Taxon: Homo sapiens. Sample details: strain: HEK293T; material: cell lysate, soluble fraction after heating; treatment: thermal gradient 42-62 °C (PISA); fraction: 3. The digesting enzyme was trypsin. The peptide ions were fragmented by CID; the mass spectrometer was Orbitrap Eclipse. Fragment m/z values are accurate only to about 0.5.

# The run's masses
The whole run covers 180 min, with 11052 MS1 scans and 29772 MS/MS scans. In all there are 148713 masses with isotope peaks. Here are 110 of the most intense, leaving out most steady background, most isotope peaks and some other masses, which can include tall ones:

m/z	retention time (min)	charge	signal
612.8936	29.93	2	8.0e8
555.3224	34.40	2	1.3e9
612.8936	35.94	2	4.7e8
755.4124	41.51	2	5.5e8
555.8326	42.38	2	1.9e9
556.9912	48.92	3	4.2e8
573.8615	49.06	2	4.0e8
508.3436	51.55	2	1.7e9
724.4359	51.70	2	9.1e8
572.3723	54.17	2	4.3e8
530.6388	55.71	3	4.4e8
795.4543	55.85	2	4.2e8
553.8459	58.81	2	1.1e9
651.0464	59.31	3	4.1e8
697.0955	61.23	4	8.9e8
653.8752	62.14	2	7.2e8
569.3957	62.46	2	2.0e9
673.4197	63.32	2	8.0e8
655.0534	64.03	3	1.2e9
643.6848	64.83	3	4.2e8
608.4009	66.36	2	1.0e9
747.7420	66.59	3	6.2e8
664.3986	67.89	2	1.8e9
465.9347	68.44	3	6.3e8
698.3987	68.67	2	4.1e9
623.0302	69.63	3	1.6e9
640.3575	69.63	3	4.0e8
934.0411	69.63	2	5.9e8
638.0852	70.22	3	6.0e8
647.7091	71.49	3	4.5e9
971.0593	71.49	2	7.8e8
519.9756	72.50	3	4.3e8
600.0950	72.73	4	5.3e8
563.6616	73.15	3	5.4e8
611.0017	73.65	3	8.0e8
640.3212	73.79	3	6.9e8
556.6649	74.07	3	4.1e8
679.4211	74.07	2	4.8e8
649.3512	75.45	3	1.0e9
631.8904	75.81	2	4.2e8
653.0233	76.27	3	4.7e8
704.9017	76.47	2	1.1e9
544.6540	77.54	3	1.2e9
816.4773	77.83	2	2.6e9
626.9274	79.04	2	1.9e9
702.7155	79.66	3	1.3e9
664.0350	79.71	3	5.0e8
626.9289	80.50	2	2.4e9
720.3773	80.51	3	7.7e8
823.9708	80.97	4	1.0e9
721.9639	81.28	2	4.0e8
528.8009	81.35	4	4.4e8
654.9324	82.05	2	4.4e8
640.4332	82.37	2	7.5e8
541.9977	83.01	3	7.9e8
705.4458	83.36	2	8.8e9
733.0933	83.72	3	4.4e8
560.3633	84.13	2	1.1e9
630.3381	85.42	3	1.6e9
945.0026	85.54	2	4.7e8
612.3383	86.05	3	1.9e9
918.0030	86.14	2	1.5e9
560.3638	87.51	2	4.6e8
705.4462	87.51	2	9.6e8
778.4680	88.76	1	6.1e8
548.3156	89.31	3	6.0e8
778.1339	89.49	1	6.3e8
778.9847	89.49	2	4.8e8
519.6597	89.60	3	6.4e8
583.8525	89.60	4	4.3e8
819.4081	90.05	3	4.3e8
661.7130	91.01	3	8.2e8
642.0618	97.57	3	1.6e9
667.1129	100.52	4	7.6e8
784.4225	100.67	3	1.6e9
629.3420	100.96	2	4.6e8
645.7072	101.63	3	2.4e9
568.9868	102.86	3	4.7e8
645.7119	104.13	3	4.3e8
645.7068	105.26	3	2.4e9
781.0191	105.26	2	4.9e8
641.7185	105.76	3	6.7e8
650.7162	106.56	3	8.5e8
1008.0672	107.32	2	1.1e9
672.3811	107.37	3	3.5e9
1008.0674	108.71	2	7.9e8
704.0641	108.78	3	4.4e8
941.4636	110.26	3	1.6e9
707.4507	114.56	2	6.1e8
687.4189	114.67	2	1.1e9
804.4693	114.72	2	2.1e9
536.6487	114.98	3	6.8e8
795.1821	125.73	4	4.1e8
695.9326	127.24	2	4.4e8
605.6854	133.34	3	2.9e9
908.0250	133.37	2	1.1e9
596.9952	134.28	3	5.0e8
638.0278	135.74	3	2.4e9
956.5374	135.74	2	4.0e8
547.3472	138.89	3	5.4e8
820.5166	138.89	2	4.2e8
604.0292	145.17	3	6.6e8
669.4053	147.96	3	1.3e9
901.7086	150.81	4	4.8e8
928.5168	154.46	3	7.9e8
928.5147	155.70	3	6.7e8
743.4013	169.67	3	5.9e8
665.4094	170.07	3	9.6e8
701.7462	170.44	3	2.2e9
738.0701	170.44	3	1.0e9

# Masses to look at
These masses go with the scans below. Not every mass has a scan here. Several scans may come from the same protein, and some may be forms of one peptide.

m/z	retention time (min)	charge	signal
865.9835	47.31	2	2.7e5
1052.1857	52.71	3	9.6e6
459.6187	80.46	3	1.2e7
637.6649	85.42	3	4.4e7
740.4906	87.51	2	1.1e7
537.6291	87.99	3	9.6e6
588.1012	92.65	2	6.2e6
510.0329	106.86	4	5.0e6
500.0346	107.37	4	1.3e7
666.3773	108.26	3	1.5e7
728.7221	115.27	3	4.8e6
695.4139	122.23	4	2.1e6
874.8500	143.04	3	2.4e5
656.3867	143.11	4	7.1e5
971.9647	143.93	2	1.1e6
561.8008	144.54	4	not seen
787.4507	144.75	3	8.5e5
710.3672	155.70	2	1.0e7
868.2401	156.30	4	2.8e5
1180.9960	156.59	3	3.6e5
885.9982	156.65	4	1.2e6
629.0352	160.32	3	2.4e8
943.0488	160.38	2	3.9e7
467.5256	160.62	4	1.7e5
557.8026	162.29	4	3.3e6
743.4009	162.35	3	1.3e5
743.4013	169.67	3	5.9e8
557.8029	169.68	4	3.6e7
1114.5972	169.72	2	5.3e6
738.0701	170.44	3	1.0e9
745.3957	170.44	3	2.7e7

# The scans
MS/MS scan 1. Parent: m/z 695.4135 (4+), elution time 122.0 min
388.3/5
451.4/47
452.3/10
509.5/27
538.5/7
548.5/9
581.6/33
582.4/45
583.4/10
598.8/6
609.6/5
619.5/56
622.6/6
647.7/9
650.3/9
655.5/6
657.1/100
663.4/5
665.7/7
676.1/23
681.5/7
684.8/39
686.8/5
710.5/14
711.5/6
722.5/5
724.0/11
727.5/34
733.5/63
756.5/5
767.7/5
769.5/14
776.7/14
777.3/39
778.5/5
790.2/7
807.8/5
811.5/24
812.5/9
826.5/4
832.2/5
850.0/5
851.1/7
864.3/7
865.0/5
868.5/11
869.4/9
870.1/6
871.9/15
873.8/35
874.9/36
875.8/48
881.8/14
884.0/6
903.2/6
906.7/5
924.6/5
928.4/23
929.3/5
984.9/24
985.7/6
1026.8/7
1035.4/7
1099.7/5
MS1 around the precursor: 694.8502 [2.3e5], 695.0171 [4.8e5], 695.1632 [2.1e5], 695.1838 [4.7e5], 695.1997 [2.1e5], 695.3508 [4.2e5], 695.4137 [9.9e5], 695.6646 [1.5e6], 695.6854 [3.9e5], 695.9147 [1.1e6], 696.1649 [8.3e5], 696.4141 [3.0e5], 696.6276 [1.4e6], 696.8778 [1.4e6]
Hits:
#1 [TMTpro]-RQTVLDK[TMTpro]YELLTQMK[TMTpro] | 0.99
Peak identities: 451.4 y1+ | 452.3 y1+ M+1 | 509.5 b6++ | 581.6 b9+++ | 582.4 y2+ | 583.4 y2+ M+1 | 619.5 b10+++ | 657.1 b11+++ | 665.7 y8++ | 710.5 y3+ | 711.5 y3+ M+1 | 733.5 b13+++ | 811.5 y4+ | 812.5 y4+ M+1 | 871.9 b9++ | 881.8 y9++ | 924.6 y5+ | 928.4 b10++ | 984.9 b11++

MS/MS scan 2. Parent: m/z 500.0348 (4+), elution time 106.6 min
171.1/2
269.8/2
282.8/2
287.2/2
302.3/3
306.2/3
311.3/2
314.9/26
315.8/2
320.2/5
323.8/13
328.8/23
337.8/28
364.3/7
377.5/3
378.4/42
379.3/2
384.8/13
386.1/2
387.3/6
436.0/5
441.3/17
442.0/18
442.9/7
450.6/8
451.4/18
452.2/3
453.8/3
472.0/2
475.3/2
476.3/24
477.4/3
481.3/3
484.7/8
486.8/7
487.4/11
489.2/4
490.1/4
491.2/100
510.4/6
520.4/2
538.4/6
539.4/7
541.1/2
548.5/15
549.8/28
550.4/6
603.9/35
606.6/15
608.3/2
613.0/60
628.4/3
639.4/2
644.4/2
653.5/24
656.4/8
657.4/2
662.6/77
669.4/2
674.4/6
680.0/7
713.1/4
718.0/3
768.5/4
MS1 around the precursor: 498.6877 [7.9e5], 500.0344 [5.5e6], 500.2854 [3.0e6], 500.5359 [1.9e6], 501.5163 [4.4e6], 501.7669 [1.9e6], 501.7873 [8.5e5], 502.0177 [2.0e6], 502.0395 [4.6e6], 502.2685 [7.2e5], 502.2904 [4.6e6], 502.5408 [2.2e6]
Hits:
#1 [TMTpro]-GNPTVEVD[Dehydrated]LFTSK[TMTpro] | 0.40
#2 [TMTpro]-GNPTVE[Dehydrated]VDLFTSK[TMTpro] | 0.35
#3 [TMTpro]-GNPT[Dehydrated]VEVDLFTSK[TMTpro] | 0.10
Peak identities for the first candidate: 337.8 b4++ | 451.4 y1+ | 452.2 y1+ M+1 | 476.3 b2+ | 477.4 b2+ M+1 | 538.4 y2+ | 548.5 y7++ | 549.8 b8++ | 603.9 y8-H2O++ | 606.6 b9++ | 613.0 y8++ | 653.5 y9-H2O++ | 656.4 b4-H2O+ | 662.6 y9++ | 674.4 b4+ | 713.1 y10++ | 768.5 y4-H2O+

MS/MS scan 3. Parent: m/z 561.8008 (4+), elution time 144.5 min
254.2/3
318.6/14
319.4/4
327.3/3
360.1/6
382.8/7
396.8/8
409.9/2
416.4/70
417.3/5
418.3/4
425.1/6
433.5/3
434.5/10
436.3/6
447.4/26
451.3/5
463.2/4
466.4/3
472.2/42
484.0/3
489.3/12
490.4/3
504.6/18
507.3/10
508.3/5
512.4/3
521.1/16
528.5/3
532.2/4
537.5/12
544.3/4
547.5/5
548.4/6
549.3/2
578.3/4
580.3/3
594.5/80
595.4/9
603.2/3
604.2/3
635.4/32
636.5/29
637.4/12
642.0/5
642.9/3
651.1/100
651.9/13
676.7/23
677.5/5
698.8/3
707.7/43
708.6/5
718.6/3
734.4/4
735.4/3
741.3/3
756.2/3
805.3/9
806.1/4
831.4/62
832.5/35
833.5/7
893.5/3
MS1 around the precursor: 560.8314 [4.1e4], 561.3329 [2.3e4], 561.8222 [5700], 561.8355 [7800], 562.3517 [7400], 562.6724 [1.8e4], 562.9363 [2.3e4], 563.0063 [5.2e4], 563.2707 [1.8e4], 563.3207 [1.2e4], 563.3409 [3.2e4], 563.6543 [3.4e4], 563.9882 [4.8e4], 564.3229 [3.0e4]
Hits:
#1 [TMTpro]-LAM[Oxidation]QEFM[Oxidation]ILPVGAANFR | 0.99
Peak identities: 318.6 y6++ or b3++ | 416.4 y8++ | 436.3 y3+ | 447.4 b5++ | 489.3 b2+ | 490.4 b2+ M+1 | 507.3 y4+ | 578.3 y5+ | 594.5 b7++ or y11-NH3++ | 635.4 y6+ | 651.1 b8++ | 676.7 y12++ | 707.7 b9++ | 734.4 y7+ | 735.4 y7+ M+1 | 805.3 b11++ or y14++ | 831.4 y8+ | 832.5 y8+ M+1 | 893.5 b5+

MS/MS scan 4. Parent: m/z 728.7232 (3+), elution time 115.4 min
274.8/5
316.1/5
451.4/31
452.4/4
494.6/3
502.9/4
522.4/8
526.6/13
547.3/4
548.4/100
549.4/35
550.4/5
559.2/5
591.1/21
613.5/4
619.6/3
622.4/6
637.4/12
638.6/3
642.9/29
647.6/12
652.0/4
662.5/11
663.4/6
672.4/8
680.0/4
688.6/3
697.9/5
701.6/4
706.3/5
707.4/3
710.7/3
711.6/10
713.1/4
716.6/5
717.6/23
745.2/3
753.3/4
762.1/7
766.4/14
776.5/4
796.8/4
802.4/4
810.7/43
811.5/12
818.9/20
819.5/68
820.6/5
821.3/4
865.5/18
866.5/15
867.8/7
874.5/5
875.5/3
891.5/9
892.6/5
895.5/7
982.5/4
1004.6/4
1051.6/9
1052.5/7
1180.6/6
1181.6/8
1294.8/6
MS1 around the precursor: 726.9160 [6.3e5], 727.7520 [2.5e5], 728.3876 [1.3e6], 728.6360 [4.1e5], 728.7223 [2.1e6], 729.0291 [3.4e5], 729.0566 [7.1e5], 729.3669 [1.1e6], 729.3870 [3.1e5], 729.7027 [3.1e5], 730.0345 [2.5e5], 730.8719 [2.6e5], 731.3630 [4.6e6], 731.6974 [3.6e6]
Hits:
#1 [TMTpro]-FNEGLWEIDNNPK[TMTpro] | 0.99
Peak identities: 451.4 y1+ | 502.9 y6++ | 526.6 b6++ | 548.4 y2+ | 549.4 y2+ M+1 | 591.1 b7++ | 647.6 b8++ | 662.5 y3+ | 776.5 y4+ | 818.9 b11++ | 865.5 b5+ | 874.5 y5-NH3+ | 875.5 y5-NH3+ M+1 | 891.5 y5+ | 892.6 y5+ M+1 | 1004.6 y6+ | 1051.6 b6+ | 1052.5 b6+ M+1 | 1180.6 b7+

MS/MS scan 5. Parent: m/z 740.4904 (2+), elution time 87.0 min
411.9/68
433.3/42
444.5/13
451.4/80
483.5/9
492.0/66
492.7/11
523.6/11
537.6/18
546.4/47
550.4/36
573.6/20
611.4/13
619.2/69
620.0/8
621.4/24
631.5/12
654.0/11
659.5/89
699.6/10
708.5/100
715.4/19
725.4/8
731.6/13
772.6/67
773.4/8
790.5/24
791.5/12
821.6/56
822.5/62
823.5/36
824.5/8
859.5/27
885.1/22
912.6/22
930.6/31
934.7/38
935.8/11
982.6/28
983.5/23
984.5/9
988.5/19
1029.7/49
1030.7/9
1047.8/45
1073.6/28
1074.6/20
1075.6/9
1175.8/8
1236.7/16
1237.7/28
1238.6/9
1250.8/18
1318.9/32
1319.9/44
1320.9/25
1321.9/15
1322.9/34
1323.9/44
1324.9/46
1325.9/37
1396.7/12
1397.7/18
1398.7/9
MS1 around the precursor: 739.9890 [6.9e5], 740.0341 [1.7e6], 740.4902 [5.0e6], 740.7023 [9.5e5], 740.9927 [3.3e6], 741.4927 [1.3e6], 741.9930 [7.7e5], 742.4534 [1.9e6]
Hits:
#1 [TMTpro]-QLLISAVK[TMTpro] | 0.99
Peak identities: 433.3 b1+ | 451.4 y1+ | 546.4 b2+ | 550.4 y2+ | 621.4 y3+ | 631.5 a3+ | 659.5 b3+ | 708.5 y4+ | 731.6 p-H2O++ | 772.6 b4+ | 773.4 b4+ M+1 | 821.6 y5+ | 859.5 b5+ | 912.6 b6-H2O+ | 930.6 b6+ | 934.7 y6+ | 935.8 y6+ M+1 | 1029.7 b7+ | 1047.8 y7+

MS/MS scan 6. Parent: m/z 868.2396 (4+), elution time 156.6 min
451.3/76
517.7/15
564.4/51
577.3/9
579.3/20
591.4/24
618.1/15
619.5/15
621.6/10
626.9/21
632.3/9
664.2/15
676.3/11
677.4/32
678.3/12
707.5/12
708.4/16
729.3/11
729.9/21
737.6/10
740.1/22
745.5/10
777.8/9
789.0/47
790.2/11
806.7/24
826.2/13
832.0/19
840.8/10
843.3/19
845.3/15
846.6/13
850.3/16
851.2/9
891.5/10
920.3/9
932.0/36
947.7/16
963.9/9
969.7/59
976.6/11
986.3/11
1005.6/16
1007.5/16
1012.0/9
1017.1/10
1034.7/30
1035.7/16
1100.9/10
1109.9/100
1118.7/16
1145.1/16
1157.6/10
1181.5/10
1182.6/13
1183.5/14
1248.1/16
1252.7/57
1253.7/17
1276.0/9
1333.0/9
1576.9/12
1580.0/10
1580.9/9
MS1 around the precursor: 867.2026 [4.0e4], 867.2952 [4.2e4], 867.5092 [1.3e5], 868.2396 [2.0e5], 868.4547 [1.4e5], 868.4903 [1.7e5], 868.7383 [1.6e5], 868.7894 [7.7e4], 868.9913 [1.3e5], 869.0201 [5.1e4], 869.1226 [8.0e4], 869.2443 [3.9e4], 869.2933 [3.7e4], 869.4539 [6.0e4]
Hits:
#1 [TMTpro]-TNVGDEGGFAPNILENK[TMTpro]EGLELLK[TMTpro] | 0.99
Peak identities: 451.3 y1+ | 564.4 y2+ | 591.4 a3+ or b9++ | 619.5 b3+ | 676.3 b4+ | 677.4 y3+ | 678.3 y3+ M+1 | 789.0 b13++ | 806.7 y4+ | 947.7 y11++ | 976.6 y6+ | 1034.7 b8+ | 1035.7 b8+ M+1 | 1109.9 y14++ | 1145.1 y15++ | 1181.5 b9+ | 1183.5 b17++ | 1252.7 b10+ | 1253.7 b10+ M+1 | 1276.0 y18++ | 1333.0 b20++ | 1576.9 b13+

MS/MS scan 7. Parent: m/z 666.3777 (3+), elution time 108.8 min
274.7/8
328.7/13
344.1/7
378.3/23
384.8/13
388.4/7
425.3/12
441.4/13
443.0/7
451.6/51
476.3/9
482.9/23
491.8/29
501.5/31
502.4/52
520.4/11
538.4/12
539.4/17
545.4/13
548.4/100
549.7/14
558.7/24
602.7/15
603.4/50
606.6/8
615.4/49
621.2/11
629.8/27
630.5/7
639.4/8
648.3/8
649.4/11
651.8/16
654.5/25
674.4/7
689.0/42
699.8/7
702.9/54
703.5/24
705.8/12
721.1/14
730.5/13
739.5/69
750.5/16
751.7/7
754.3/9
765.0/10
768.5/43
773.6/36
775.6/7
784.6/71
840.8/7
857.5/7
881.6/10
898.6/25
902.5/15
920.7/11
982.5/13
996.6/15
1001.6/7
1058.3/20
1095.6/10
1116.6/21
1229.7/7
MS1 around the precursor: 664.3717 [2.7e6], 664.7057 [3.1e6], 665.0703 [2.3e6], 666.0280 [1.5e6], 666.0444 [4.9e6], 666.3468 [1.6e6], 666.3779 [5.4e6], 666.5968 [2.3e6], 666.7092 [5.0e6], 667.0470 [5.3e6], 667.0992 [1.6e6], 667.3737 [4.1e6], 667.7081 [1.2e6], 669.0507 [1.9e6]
Hits: no peptide assigned

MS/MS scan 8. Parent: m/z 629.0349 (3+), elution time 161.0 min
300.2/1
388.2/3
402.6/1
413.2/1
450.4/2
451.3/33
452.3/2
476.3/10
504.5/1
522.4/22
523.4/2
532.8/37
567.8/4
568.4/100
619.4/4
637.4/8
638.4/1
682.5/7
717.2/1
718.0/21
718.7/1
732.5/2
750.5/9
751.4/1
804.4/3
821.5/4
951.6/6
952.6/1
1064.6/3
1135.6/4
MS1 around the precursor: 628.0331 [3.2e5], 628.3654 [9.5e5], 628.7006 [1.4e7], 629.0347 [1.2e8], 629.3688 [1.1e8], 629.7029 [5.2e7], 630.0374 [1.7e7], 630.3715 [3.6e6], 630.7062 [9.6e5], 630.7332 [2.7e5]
Hits:
#1 [TMTpro]-ALEDAFLAIDAK[TMTpro] | 0.99
Peak identities: 451.3 y1+ | 452.3 y1+ M+1 | 476.3 b6++ | 522.4 y2+ | 523.4 y2+ M+1 | 532.8 b7++ | 567.8 y8-H2O++ | 568.4 b8++ | 619.4 y3-H2O+ | 637.4 y3+ | 638.4 y3+ M+1 | 682.5 b10++ | 718.0 b11++ | 732.5 y4-H2O+ | 750.5 y4+ | 751.4 y4+ M+1 | 804.4 b5+ | 821.5 y5+ | 951.6 b6+ | 952.6 b6+ M+1 | 1064.6 b7+ | 1135.6 b8+

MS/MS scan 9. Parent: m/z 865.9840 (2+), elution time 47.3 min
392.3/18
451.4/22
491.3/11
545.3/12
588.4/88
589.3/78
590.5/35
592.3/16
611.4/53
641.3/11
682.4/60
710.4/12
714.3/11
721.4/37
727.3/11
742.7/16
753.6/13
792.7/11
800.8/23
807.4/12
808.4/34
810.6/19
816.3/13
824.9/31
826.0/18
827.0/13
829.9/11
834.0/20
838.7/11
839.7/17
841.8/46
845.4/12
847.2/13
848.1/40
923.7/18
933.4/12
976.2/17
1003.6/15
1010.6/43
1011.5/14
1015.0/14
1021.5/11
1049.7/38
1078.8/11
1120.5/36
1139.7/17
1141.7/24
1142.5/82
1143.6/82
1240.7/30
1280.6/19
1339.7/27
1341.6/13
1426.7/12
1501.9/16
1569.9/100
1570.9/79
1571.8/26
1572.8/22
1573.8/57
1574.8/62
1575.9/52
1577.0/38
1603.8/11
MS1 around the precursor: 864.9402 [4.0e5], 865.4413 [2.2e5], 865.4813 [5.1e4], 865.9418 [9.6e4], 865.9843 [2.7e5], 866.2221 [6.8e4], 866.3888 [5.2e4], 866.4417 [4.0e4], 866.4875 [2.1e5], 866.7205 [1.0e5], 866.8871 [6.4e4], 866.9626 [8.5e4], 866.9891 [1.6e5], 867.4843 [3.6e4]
Hits:
#1 [TMTpro]-SVTESLQAC[Carbamidomethyl]K[TMTpro] | 0.70
#2 [TMTpro]-SVTESIQAC[Carbamidomethyl]K[TMTpro] | 0.25
Peak identities for the first candidate: 392.3 b1+ | 451.4 y1+ | 491.3 b2+ | 592.3 b3+ | 611.4 y2+ | 682.4 y3+ | 721.4 b4+ | 808.4 b5+ | 810.6 y4+ | 1010.6 y6+ | 1011.5 y6+ M+1 | 1049.7 b7+ | 1120.5 b8+ | 1139.7 y7+ | 1240.7 y8+ | 1280.6 b9+ | 1339.7 y9+

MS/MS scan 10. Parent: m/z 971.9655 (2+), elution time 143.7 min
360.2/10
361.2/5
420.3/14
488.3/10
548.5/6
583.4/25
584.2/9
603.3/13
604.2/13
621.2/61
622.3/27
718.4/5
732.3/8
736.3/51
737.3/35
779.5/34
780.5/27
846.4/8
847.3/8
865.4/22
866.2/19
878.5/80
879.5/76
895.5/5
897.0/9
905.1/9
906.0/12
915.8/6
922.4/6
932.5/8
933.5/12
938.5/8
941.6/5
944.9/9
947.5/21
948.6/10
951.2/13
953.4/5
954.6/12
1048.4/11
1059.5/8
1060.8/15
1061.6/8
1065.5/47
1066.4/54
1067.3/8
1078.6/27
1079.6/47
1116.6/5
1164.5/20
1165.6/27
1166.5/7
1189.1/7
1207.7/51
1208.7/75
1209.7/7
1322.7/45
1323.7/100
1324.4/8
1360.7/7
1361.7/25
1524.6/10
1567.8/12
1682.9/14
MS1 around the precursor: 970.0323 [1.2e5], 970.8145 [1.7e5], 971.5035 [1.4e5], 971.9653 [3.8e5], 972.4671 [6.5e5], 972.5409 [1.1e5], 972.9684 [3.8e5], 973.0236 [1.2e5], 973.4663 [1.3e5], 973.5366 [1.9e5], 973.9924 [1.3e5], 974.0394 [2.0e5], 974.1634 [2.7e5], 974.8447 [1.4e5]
Hits:
#1 [TMTpro]-DYPVVSIEDPFDQD | 0.99
Peak identities: 360.2 y3-NH3+ | 420.3 b1+ | 583.4 b2+ | 584.2 b2+ M+1 | 603.3 y5-H2O+ | 604.2 y5-NH3+ | 621.2 y5+ | 622.3 y5+ M+1 | 718.4 y6-H2O+ | 736.3 y6+ | 779.5 b4+ | 865.4 y7+ | 878.5 b5+ | 947.5 b6-H2O+ | 948.6 b6-H2O+ M+1 | 1048.4 y9-NH3+ | 1065.5 y9+ | 1078.6 b7+ | 1164.5 y10+ | 1207.7 b8+ | 1322.7 b9+ | 1360.7 y12+

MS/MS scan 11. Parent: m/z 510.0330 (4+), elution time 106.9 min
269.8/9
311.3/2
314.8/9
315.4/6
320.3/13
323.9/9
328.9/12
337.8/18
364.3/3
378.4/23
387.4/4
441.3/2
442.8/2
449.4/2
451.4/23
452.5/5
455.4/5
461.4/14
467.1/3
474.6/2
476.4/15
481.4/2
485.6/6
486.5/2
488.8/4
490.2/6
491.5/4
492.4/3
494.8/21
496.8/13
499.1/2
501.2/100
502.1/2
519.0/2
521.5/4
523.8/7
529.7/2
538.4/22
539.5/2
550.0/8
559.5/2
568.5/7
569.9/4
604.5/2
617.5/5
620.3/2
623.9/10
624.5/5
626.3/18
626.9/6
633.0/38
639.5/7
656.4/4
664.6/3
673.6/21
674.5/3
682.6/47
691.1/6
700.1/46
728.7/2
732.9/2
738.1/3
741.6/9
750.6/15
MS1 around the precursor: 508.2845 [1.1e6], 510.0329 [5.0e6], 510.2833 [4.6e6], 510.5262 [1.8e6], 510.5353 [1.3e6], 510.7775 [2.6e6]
Hits:
#1 [TMTpro]-GNPTVEVDLFTSK[TMTpro] plus a sodium ion in place of a proton (+21.982 Da), site not determined | 0.90
Peak identities: 269.8 y2++ | 320.3 y3++ | 451.4 y1+ | 452.5 y1+ M+1 | 476.4 b2+ | 501.2 b7++ | 538.4 y2+ | 539.5 y2+ M+1 | 626.3 b9++ | 633.0 y8++ | 639.5 y3+ | 673.6 y9-H2O++ | 682.6 y9++ | 700.1 b10++ | 741.6 b11-H2O++ | 750.6 b11++

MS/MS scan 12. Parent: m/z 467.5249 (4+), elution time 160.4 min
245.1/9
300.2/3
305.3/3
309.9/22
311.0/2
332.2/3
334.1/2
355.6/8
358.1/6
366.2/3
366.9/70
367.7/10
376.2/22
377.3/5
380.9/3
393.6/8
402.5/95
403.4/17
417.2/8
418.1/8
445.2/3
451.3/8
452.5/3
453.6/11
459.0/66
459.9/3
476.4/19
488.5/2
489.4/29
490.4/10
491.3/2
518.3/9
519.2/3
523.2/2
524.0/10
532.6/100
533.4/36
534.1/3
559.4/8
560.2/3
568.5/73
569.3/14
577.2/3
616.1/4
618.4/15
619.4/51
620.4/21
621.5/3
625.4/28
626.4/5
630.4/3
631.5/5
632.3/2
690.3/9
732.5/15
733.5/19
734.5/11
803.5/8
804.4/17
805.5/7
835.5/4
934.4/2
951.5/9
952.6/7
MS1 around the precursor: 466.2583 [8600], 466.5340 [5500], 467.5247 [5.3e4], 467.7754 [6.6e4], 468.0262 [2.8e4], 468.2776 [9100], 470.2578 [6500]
Relative to scan 8, this peptide measures about 18.01 Da lighter. The peaks in common include scan 8's b5+, b6+, b6++ and y1+. Moved by the same mass: scan 8's y3+ to 619.4, y4+ to 732.5, y5+ to 803.5.
Hits:
#1 [TMTpro]-ALEDAFLAID[Dehydrated]AK[TMTpro] | 0.85
Peak identities: 366.9 y4++ | 376.2 b1+ | 377.3 b1+ M+1 | 402.5 y5++ | 451.3 y1+ | 452.5 y1+ M+1 | 459.0 y6++ | 476.4 b6++ | 489.4 b2+ | 490.4 b2+ M+1 | 524.0 b7-H2O++ or y7-NH3++ | 532.6 y7++ or b7++ | 618.4 b3+ | 619.4 y3+ | 620.4 y3+ M+1 | 690.3 y10++ | 732.5 y4+ | 733.5 b4+ | 734.5 b4+ M+1 | 803.5 y5+ | 804.4 b5+ | 805.5 b5+ M+1 | 951.5 b6+ | 952.6 b6+ M+1

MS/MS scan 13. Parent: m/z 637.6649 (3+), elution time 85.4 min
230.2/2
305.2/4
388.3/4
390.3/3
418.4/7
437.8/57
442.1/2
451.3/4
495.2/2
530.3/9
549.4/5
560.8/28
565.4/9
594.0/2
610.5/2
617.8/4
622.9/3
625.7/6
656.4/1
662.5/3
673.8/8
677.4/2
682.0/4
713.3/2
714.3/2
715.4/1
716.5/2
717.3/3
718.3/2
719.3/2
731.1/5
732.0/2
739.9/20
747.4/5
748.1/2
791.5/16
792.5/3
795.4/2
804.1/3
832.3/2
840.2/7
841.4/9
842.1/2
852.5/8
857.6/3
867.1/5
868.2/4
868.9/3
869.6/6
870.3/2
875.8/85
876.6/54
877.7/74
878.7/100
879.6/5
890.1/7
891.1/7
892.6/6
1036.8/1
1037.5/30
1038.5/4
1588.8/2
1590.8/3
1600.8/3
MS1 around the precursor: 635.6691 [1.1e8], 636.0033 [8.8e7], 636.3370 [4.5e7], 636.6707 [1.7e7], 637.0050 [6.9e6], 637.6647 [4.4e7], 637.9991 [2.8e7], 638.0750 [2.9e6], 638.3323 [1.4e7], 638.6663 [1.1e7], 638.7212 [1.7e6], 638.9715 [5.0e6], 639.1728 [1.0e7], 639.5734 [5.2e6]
Hits:
#1 [TMTpro]-LMIEMDGTENK[TMTpro] + a sodium ion in place of a proton (+21.982 Da) (site open) | 0.40
Peak identities: 390.3 a1+ | 418.4 b1+ | 451.3 y1+ | 530.3 b6++ | 549.4 b2+ | 560.8 y7++ | 565.4 y2+ | 662.5 b3+ | 673.8 b9++ | 677.4 y3-NH3+ | 682.0 y9++ | 731.1 b10++ | 747.4 y10++ | 791.5 b4+ | 792.5 b4+ M+1 | 852.5 y5+

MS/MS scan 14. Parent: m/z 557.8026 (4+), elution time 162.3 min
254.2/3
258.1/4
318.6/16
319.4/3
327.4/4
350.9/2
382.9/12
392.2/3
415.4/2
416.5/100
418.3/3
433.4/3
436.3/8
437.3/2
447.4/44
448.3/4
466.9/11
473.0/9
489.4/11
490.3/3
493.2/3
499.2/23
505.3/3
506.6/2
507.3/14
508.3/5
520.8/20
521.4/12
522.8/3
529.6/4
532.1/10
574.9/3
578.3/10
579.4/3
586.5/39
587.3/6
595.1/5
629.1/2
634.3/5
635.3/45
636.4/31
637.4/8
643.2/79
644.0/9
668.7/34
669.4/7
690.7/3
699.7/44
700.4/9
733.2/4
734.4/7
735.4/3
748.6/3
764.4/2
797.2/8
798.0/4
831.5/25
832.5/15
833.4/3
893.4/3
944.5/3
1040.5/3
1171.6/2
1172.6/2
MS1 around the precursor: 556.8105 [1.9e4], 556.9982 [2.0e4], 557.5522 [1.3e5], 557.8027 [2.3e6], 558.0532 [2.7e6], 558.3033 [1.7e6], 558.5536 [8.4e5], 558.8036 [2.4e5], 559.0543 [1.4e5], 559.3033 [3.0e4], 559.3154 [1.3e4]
Compared with scan 3, this peptide measures about 15.99 Da lighter. Recurring here: that scan's b5++, y3+, y4+, y5+, y6+, y7+, y8+ and y8++. Shifted by that mass, divided by the ion's charge: that scan's b8++ to 643.2, b9++ to 699.7, y12++ to 668.7.
Hits:
#1 [TMTpro]-LAM[Oxidation]QEFMILPVGAANFR | 0.99
Peak identities: 254.2 y4++ | 318.6 y6++ or b3++ | 382.9 b4++ | 416.5 y8++ | 418.3 b1+ | 436.3 y3+ | 437.3 y3+ M+1 | 447.4 b5++ | 473.0 y9++ | 489.4 b2+ | 507.3 y4+ | 508.3 y4+ M+1 | 520.8 b6++ or y10-NH3++ | 578.3 y5+ | 579.4 y5+ M+1 | 586.5 b7++ or y11-NH3++ | 595.1 y11++ | 635.3 y6+ | 643.2 b8++ | 668.7 y12++ | 699.7 b9++ | 734.4 y7+ | 735.4 y7+ M+1 | 764.4 b4+ | 797.2 y14++ | 831.5 y8+ | 832.5 y8+ M+1 | 893.4 b5+ | 944.5 y9+ | 1040.5 b6+ | 1171.6 b7+

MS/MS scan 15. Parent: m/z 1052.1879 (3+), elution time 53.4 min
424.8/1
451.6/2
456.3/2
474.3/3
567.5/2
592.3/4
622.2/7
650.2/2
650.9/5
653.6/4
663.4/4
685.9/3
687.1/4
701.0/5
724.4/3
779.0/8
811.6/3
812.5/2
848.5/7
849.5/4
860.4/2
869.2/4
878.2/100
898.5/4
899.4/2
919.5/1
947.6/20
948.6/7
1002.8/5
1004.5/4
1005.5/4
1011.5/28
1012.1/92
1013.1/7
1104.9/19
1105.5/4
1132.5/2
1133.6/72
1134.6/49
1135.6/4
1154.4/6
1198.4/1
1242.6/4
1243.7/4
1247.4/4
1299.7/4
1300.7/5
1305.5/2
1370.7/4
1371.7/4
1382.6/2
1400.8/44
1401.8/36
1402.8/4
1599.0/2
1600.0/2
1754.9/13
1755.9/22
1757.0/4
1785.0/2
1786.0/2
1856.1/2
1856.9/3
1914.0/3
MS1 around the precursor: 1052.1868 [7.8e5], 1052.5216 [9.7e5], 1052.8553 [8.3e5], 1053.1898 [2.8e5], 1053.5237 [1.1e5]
Hits:
#1 [TMTpro]-GTEAGQVGEPGIPTGEAGPSC[Carbamidomethyl]SSASDK[TMTpro] | 0.99
Peak identities: 592.3 b3+ | 653.6 y3+ | 663.4 b4+ | 685.9 y11++ | 724.4 y4+ | 779.0 y13++ | 811.6 y5+ | 812.5 y5+ M+1 | 848.5 b6+ | 849.5 b6+ M+1 | 878.2 y15++ | 898.5 y6+ | 899.4 y6+ M+1 | 947.6 b7+ | 948.6 b7+ M+1 | 1004.5 b8+ | 1005.5 b19++ | 1011.5 y18++ | 1104.9 y20++ | 1133.6 b9+ | 1134.6 b9+ M+1 | 1154.4 y21++ | 1242.6 y9+ | 1243.7 y9+ M+1 | 1299.7 y10+ | 1370.7 y11+ | 1371.7 y11+ M+1 | 1400.8 b12+ | 1401.8 b12+ M+1 | 1599.0 b14+ | 1600.0 b14+ M+1 | 1754.9 y15+ | 1785.0 b16+ | 1786.0 b16+ M+1 | 1856.1 b17+ | 1856.9 b17+ M+1

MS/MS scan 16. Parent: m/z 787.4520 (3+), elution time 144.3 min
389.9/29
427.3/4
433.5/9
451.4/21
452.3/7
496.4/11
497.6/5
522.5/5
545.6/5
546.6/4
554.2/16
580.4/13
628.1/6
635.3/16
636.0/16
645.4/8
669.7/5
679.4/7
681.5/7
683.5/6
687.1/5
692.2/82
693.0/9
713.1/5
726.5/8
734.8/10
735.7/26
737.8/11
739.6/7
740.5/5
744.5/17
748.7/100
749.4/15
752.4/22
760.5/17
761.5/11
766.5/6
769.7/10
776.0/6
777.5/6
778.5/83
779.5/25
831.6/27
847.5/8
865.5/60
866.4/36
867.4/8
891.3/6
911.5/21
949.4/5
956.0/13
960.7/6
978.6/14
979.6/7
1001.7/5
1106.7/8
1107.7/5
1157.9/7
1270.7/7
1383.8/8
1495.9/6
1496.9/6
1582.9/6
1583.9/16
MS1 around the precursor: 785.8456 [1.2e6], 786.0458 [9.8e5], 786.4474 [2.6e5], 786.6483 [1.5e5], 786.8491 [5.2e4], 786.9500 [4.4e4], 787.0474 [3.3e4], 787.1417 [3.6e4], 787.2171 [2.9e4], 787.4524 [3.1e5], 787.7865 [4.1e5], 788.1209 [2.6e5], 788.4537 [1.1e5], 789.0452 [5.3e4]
Hits:
#1 REPIPSLEAIYLLSPTEK[TMTpro] | 0.99
Peak identities: 389.9 y4++ | 433.5 y5++ | 451.4 y1+ | 452.3 y1+ M+1 | 496.4 b4+ | 554.2 b10++ | 580.4 y2+ | 628.1 y8++ | 635.3 b11++ | 681.5 y3+ | 692.2 b12++ | 739.6 b13-H2O++ | 748.7 b13++ | 760.5 y4-H2O+ | 778.5 y4+ | 779.5 y4+ M+1 | 831.6 b15-H2O++ | 847.5 y5-H2O+ | 865.5 y5+ | 866.4 y5+ M+1 | 891.3 b16++ | 956.0 b17++ | 960.7 y6-H2O+ | 978.6 y6+ | 979.6 y6+ M+1 | 1106.7 b10+ | 1107.7 b10+ M+1 | 1495.9 b13+ | 1496.9 b13+ M+1 | 1582.9 b14+

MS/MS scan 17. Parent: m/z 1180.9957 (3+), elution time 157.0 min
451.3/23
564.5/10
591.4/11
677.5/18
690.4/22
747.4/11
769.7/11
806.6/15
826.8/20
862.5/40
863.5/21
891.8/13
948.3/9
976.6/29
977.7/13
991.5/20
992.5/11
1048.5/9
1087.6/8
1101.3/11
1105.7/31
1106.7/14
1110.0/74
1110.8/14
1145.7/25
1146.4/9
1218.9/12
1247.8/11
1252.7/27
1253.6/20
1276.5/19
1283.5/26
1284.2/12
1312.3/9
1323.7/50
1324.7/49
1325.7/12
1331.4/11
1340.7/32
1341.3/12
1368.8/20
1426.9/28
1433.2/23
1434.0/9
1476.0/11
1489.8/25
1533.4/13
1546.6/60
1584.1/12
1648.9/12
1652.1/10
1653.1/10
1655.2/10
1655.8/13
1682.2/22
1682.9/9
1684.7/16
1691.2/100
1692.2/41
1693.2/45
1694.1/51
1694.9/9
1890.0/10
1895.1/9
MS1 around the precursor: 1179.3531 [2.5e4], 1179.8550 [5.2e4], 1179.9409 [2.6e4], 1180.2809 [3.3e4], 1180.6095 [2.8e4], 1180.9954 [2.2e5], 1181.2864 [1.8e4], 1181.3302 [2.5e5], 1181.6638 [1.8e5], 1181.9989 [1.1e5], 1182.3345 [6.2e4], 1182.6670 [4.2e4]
Against scan 6, this peptide measures about 71.04 Da heavier. Shared peaks include scan 6's y1+, y2+, y3+, y4+, y6+ and y14++. Shifted by that mass: that scan's b3+ to 690.4 (b4+ here), b4+ to 747.4 (b5+ here), b9+ to 1252.7 (b10+ here), b10+ to 1323.7 (b11+ here).
Hits:
#1 [TMTpro]-ATNVGDEGGFAPNILENK[TMTpro]EGLELLK[TMTpro] | 0.99
Peak identities: 451.3 y1+ | 564.5 y2+ | 591.4 b3+ | 677.5 y3+ | 690.4 b4+ | 747.4 b5+ | 769.7 y8++ | 806.6 y4+ | 826.8 y9++ | 862.5 b6+ | 863.5 b6+ M+1 | 976.6 y6+ | 977.7 y6+ M+1 | 991.5 b7+ | 992.5 b7+ M+1 | 1048.5 b8+ | 1087.6 y7-H2O+ | 1105.7 y7+ | 1106.7 y7+ M+1 | 1110.0 y14++ | 1145.7 y15++ | 1218.9 y16++ or b18++ | 1252.7 b10+ | 1253.6 b10+ M+1 | 1283.5 b19++ | 1323.7 b11+ | 1324.7 b11+ M+1 | 1331.4 y19-H2O++ | 1340.7 y19++ | 1433.2 b22++ | 1476.0 y22++ | 1652.1 y9+ | 1653.1 y9+ M+1 | 1890.0 b16+

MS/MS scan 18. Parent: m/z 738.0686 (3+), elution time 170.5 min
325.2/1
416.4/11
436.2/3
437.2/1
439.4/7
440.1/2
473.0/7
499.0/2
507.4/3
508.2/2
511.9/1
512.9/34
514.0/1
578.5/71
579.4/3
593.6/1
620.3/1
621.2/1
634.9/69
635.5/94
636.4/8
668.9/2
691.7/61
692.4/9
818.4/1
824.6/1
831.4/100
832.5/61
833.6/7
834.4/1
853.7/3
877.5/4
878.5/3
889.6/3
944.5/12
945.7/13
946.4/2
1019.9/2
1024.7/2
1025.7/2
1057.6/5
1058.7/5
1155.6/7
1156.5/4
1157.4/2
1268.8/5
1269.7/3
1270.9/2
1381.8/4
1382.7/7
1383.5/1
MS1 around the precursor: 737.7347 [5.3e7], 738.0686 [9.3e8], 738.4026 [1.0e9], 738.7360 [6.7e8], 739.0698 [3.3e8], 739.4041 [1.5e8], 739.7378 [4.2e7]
Against scan 14, the neutral mass is about 16.00 Da lighter. Recurring here: scan 14's y3+, y4+, y5+, y6+, y8+, y8++, y9+ and y9++. Moved by the same mass, divided by the ion's charge: scan 14's b5+ to 877.5, b6+ to 1024.7, b7+ to 1155.6, b8++ to 634.9, b9++ to 691.7.
Hits:
#1 [TMTpro]-LAMQEFMILPVGAANFR | 0.99
Peak identities: 416.4 y8++ | 436.2 y3+ | 437.2 y3+ M+1 | 473.0 y9++ | 507.4 y4+ | 512.9 b6++ | 578.5 y5+ | 579.4 y5+ M+1 | 634.9 b8++ | 635.5 y6+ | 636.4 y6+ M+1 | 691.7 b9++ | 831.4 y8+ | 832.5 y8+ M+1 | 877.5 b5+ | 944.5 y9+ | 945.7 b15++ | 1019.9 b16++ | 1024.7 b6+ | 1057.6 y10+ | 1155.6 b7+ | 1156.5 b7+ M+1 | 1268.8 b8+ | 1269.7 b8+ M+1 | 1381.8 b9+

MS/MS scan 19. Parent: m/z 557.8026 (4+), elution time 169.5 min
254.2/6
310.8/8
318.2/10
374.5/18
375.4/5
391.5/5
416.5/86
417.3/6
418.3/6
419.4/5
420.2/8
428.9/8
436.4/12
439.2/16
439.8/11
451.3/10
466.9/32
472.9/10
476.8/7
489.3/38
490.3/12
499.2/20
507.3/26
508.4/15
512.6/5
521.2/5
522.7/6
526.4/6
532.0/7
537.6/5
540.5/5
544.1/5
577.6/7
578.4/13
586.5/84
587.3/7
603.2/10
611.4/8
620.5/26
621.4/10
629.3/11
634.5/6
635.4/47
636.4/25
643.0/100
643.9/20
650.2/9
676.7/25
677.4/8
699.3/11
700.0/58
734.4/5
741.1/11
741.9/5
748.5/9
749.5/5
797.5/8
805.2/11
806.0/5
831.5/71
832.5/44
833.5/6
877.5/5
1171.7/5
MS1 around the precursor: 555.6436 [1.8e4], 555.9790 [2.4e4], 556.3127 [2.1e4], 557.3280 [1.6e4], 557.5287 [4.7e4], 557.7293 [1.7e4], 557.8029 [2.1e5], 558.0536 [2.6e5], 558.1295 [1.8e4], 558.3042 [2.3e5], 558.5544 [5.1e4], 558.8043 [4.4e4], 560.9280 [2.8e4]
Same precursor as scan 14, but 7 min later. A modification may sit on another residue here, which would move the fragments between the two sites. The peaks in common include scan 14's y4+, y4++, y5+, y6+, y7+, y8+, y8++ and y9++.
Hits:
#1 [TMTpro]-LAMQEFM[Oxidation]ILPVGAANFR | 0.99
Peak identities: 254.2 y4++ | 318.2 y6++ | 416.5 y8++ | 436.4 y3+ | 472.9 y9++ | 489.3 b2+ | 507.3 y4+ | 578.4 y5+ | 586.5 b7++ | 603.2 y11++ | 620.5 b3+ | 621.4 b3+ M+1 | 635.4 y6+ | 636.4 y6+ M+1 | 643.0 b8++ | 676.7 y12++ | 699.3 b9++ | 734.4 y7+ | 741.1 y13++ | 748.5 b4+ | 749.5 b4+ M+1 | 797.5 b11++ | 805.2 y14++ | 831.5 y8+ | 832.5 y8+ M+1 | 877.5 b5+ | 1171.7 b7+

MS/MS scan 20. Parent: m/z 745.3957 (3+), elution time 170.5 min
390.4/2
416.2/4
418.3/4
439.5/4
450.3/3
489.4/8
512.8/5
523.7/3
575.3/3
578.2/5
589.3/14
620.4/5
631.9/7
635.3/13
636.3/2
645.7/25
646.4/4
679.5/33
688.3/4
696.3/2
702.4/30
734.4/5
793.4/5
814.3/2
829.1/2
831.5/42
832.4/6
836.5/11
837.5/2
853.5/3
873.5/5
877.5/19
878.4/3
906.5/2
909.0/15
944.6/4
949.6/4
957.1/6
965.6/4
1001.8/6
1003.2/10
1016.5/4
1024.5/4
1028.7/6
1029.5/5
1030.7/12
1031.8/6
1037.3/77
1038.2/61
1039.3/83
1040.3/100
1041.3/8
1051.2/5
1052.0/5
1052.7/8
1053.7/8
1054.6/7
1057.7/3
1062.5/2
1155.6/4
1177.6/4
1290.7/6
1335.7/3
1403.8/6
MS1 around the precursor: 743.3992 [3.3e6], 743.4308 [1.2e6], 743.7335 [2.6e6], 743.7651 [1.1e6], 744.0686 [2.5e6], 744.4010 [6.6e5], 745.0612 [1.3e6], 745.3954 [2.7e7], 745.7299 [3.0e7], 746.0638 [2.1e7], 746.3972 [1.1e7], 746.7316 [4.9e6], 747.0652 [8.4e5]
Hits: unknown

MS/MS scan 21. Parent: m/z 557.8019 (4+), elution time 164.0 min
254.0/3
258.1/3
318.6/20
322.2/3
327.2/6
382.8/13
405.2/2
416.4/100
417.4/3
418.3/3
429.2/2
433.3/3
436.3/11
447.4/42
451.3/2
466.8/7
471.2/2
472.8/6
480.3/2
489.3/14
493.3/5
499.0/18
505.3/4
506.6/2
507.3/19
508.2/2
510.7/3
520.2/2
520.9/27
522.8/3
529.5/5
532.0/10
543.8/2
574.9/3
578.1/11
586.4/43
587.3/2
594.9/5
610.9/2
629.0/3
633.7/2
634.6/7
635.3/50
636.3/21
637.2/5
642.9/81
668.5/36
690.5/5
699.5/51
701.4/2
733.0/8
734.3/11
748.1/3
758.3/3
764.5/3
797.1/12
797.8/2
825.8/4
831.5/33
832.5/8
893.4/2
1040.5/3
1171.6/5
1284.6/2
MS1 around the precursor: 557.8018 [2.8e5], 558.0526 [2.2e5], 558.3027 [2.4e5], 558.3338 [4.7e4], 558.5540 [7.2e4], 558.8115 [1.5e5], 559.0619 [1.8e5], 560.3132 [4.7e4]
The same precursor as scan 14, but 2 min later. Recurring here: scan 14's y6+, y7+, y8+, y8++, y9++, y11++, y12++ and y14++.
Hits:
#1 [TMTpro]-LAM[Oxidation]QEFMILPVGAANFR | 0.99
Peak identities: 318.6 y6++ or b3++ | 322.2 y2+ | 382.8 b4++ | 416.4 y8++ | 418.3 b1+ | 436.3 y3+ | 447.4 b5++ | 472.8 y9++ | 489.3 b2+ | 507.3 y4+ | 508.2 y4+ M+1 | 520.9 b6++ or y10-NH3++ | 529.5 y10++ | 578.1 y5+ | 594.9 y11++ | 635.3 y6+ | 642.9 b8++ | 668.5 y12++ | 690.5 b9-H2O++ | 699.5 b9++ | 733.0 y13++ | 734.3 y7+ | 748.1 b10++ | 764.5 b4+ | 797.1 y14++ | 831.5 y8+ | 832.5 y8+ M+1 | 1040.5 b6+ | 1171.6 b7+ | 1284.6 b8+

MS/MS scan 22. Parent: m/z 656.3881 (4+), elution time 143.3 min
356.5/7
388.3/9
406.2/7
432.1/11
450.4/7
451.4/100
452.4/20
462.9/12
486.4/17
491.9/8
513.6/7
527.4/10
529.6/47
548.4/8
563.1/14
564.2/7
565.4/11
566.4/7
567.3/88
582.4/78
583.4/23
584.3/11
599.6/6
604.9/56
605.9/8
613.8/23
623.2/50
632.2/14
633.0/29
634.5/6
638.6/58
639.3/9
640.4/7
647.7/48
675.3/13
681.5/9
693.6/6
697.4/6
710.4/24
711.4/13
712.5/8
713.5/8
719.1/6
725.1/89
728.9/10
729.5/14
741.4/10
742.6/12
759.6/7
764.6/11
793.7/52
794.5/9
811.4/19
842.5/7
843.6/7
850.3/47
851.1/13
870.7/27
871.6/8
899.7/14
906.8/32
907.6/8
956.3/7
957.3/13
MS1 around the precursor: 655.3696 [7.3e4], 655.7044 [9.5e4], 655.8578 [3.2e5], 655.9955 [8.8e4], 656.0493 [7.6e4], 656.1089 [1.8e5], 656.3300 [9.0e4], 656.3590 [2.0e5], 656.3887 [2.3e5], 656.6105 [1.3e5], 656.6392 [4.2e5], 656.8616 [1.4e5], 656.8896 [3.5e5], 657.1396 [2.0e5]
Against scan 1, this peptide measures about 156.10 Da lighter. Shared peaks include scan 1's y1+, y2+, y3+ and y4+. Shifted by that mass, divided by the ion's charge: that scan's b9++ to 793.7 (b8++ here), b10++ to 850.3 (b9++ here), b11++ to 906.8 (b10++ here).
Hits:
#1 [TMTpro]-QTVLDK[TMTpro]YELLTQMK[TMTpro] | 0.99
Peak identities: 406.2 y4++ | 451.4 y1+ | 452.4 y1+ M+1 | 462.9 y5++ | 565.4 y2-NH3+ | 582.4 y2+ | 583.4 y2+ M+1 | 647.7 b6++ | 710.4 y3+ | 711.4 y3+ M+1 | 728.9 b7++ | 793.7 b8++ | 811.4 y4+ | 850.3 b9++ | 906.8 b10++ | 957.3 b11++

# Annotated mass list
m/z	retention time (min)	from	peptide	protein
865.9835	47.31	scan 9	[TMTpro]-SVTESLQAC[Carbamidomethyl]K[TMTpro] (I or L uncertain)	ENO1 (or a close relative)
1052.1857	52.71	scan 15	[TMTpro]-GTEAGQVGEPGIPTGEAGPSC[Carbamidomethyl]SSASDK[TMTpro]	PPM1G
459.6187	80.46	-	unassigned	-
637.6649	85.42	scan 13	[TMTpro]-LMIEMDGTENK[TMTpro] with a sodium ion in place of a proton (+21.982 Da); the site is not settled (only a guess)	ENO1, if the peptide is right
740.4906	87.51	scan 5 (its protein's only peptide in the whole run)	[TMTpro]-QLLISAVK[TMTpro]	RPP14 (rests on one peptide)
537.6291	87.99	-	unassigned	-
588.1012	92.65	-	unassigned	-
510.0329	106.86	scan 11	[TMTpro]-GNPTVEVDLFTSK[TMTpro] with a sodium ion in place of a proton (+21.982 Da); the site is not settled	ENO1
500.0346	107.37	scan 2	[TMTpro]-GNPTVEVD[Dehydrated]LFTSK[TMTpro] (site uncertain)	ENO1
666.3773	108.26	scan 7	unassigned	-
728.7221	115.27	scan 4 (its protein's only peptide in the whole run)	[TMTpro]-FNEGLWEIDNNPK[TMTpro]	PSIP1 (rests on one peptide)
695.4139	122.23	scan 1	[TMTpro]-RQTVLDK[TMTpro]YELLTQMK[TMTpro]	VPS37A
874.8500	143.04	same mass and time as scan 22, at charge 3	[TMTpro]-QTVLDK[TMTpro]YELLTQMK[TMTpro]	VPS37A
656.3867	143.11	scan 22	[TMTpro]-QTVLDK[TMTpro]YELLTQMK[TMTpro]	VPS37A
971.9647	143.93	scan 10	[TMTpro]-DYPVVSIEDPFDQD	ENO1 (or a close relative)
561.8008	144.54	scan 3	[TMTpro]-LAM[Oxidation]QEFM[Oxidation]ILPVGAANFR	ENO1
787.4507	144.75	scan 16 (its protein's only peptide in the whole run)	REPIPSLEAIYLLSPTEK[TMTpro]	STXBP2 (rests on one peptide)
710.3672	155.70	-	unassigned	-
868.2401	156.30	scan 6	[TMTpro]-TNVGDEGGFAPNILENK[TMTpro]EGLELLK[TMTpro]	ENO1
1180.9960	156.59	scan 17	[TMTpro]-ATNVGDEGGFAPNILENK[TMTpro]EGLELLK[TMTpro]	ENO1
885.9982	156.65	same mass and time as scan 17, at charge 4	[TMTpro]-ATNVGDEGGFAPNILENK[TMTpro]EGLELLK[TMTpro]	ENO1
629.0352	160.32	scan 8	[TMTpro]-ALEDAFLAIDAK[TMTpro]	PPM1G
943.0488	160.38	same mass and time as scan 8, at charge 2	[TMTpro]-ALEDAFLAIDAK[TMTpro]	PPM1G
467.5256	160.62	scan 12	[TMTpro]-ALEDAFLAID[Dehydrated]AK[TMTpro]	PPM1G
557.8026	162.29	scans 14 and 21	[TMTpro]-LAM[Oxidation]QEFMILPVGAANFR	ENO1
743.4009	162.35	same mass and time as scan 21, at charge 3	[TMTpro]-LAM[Oxidation]QEFMILPVGAANFR	ENO1
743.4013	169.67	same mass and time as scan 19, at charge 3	[TMTpro]-LAMQEFM[Oxidation]ILPVGAANFR	ENO1
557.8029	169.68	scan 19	[TMTpro]-LAMQEFM[Oxidation]ILPVGAANFR	ENO1
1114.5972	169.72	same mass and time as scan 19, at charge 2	[TMTpro]-LAMQEFM[Oxidation]ILPVGAANFR	ENO1
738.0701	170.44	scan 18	[TMTpro]-LAMQEFMILPVGAANFR	ENO1
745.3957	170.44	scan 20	unassigned	-

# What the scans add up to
- Scans 1 and 22: 2 peptides of Vacuolar protein sorting-associated protein 37A (VPS37A, Q8NEZ2). These scans cover residues 294-308 of its 397 residues.
- Scans 2, 3, 6, 9, 10, 11, 14, 17, 18, 19 and 21: 6 peptides of Alpha-enolase (ENO1, P06733). These scans cover residues 16-28, 163-179, 204-228, 286-299 and 349-358 of its 434 residues. 2 of the peptides could also come from a close relative. Scan 13 may belong here too.
- Scans 8, 12 and 15: 2 peptides of Protein phosphatase 1G (PPM1G, O15355). These scans cover residues 93-104 and 221-247 of its 546 residues.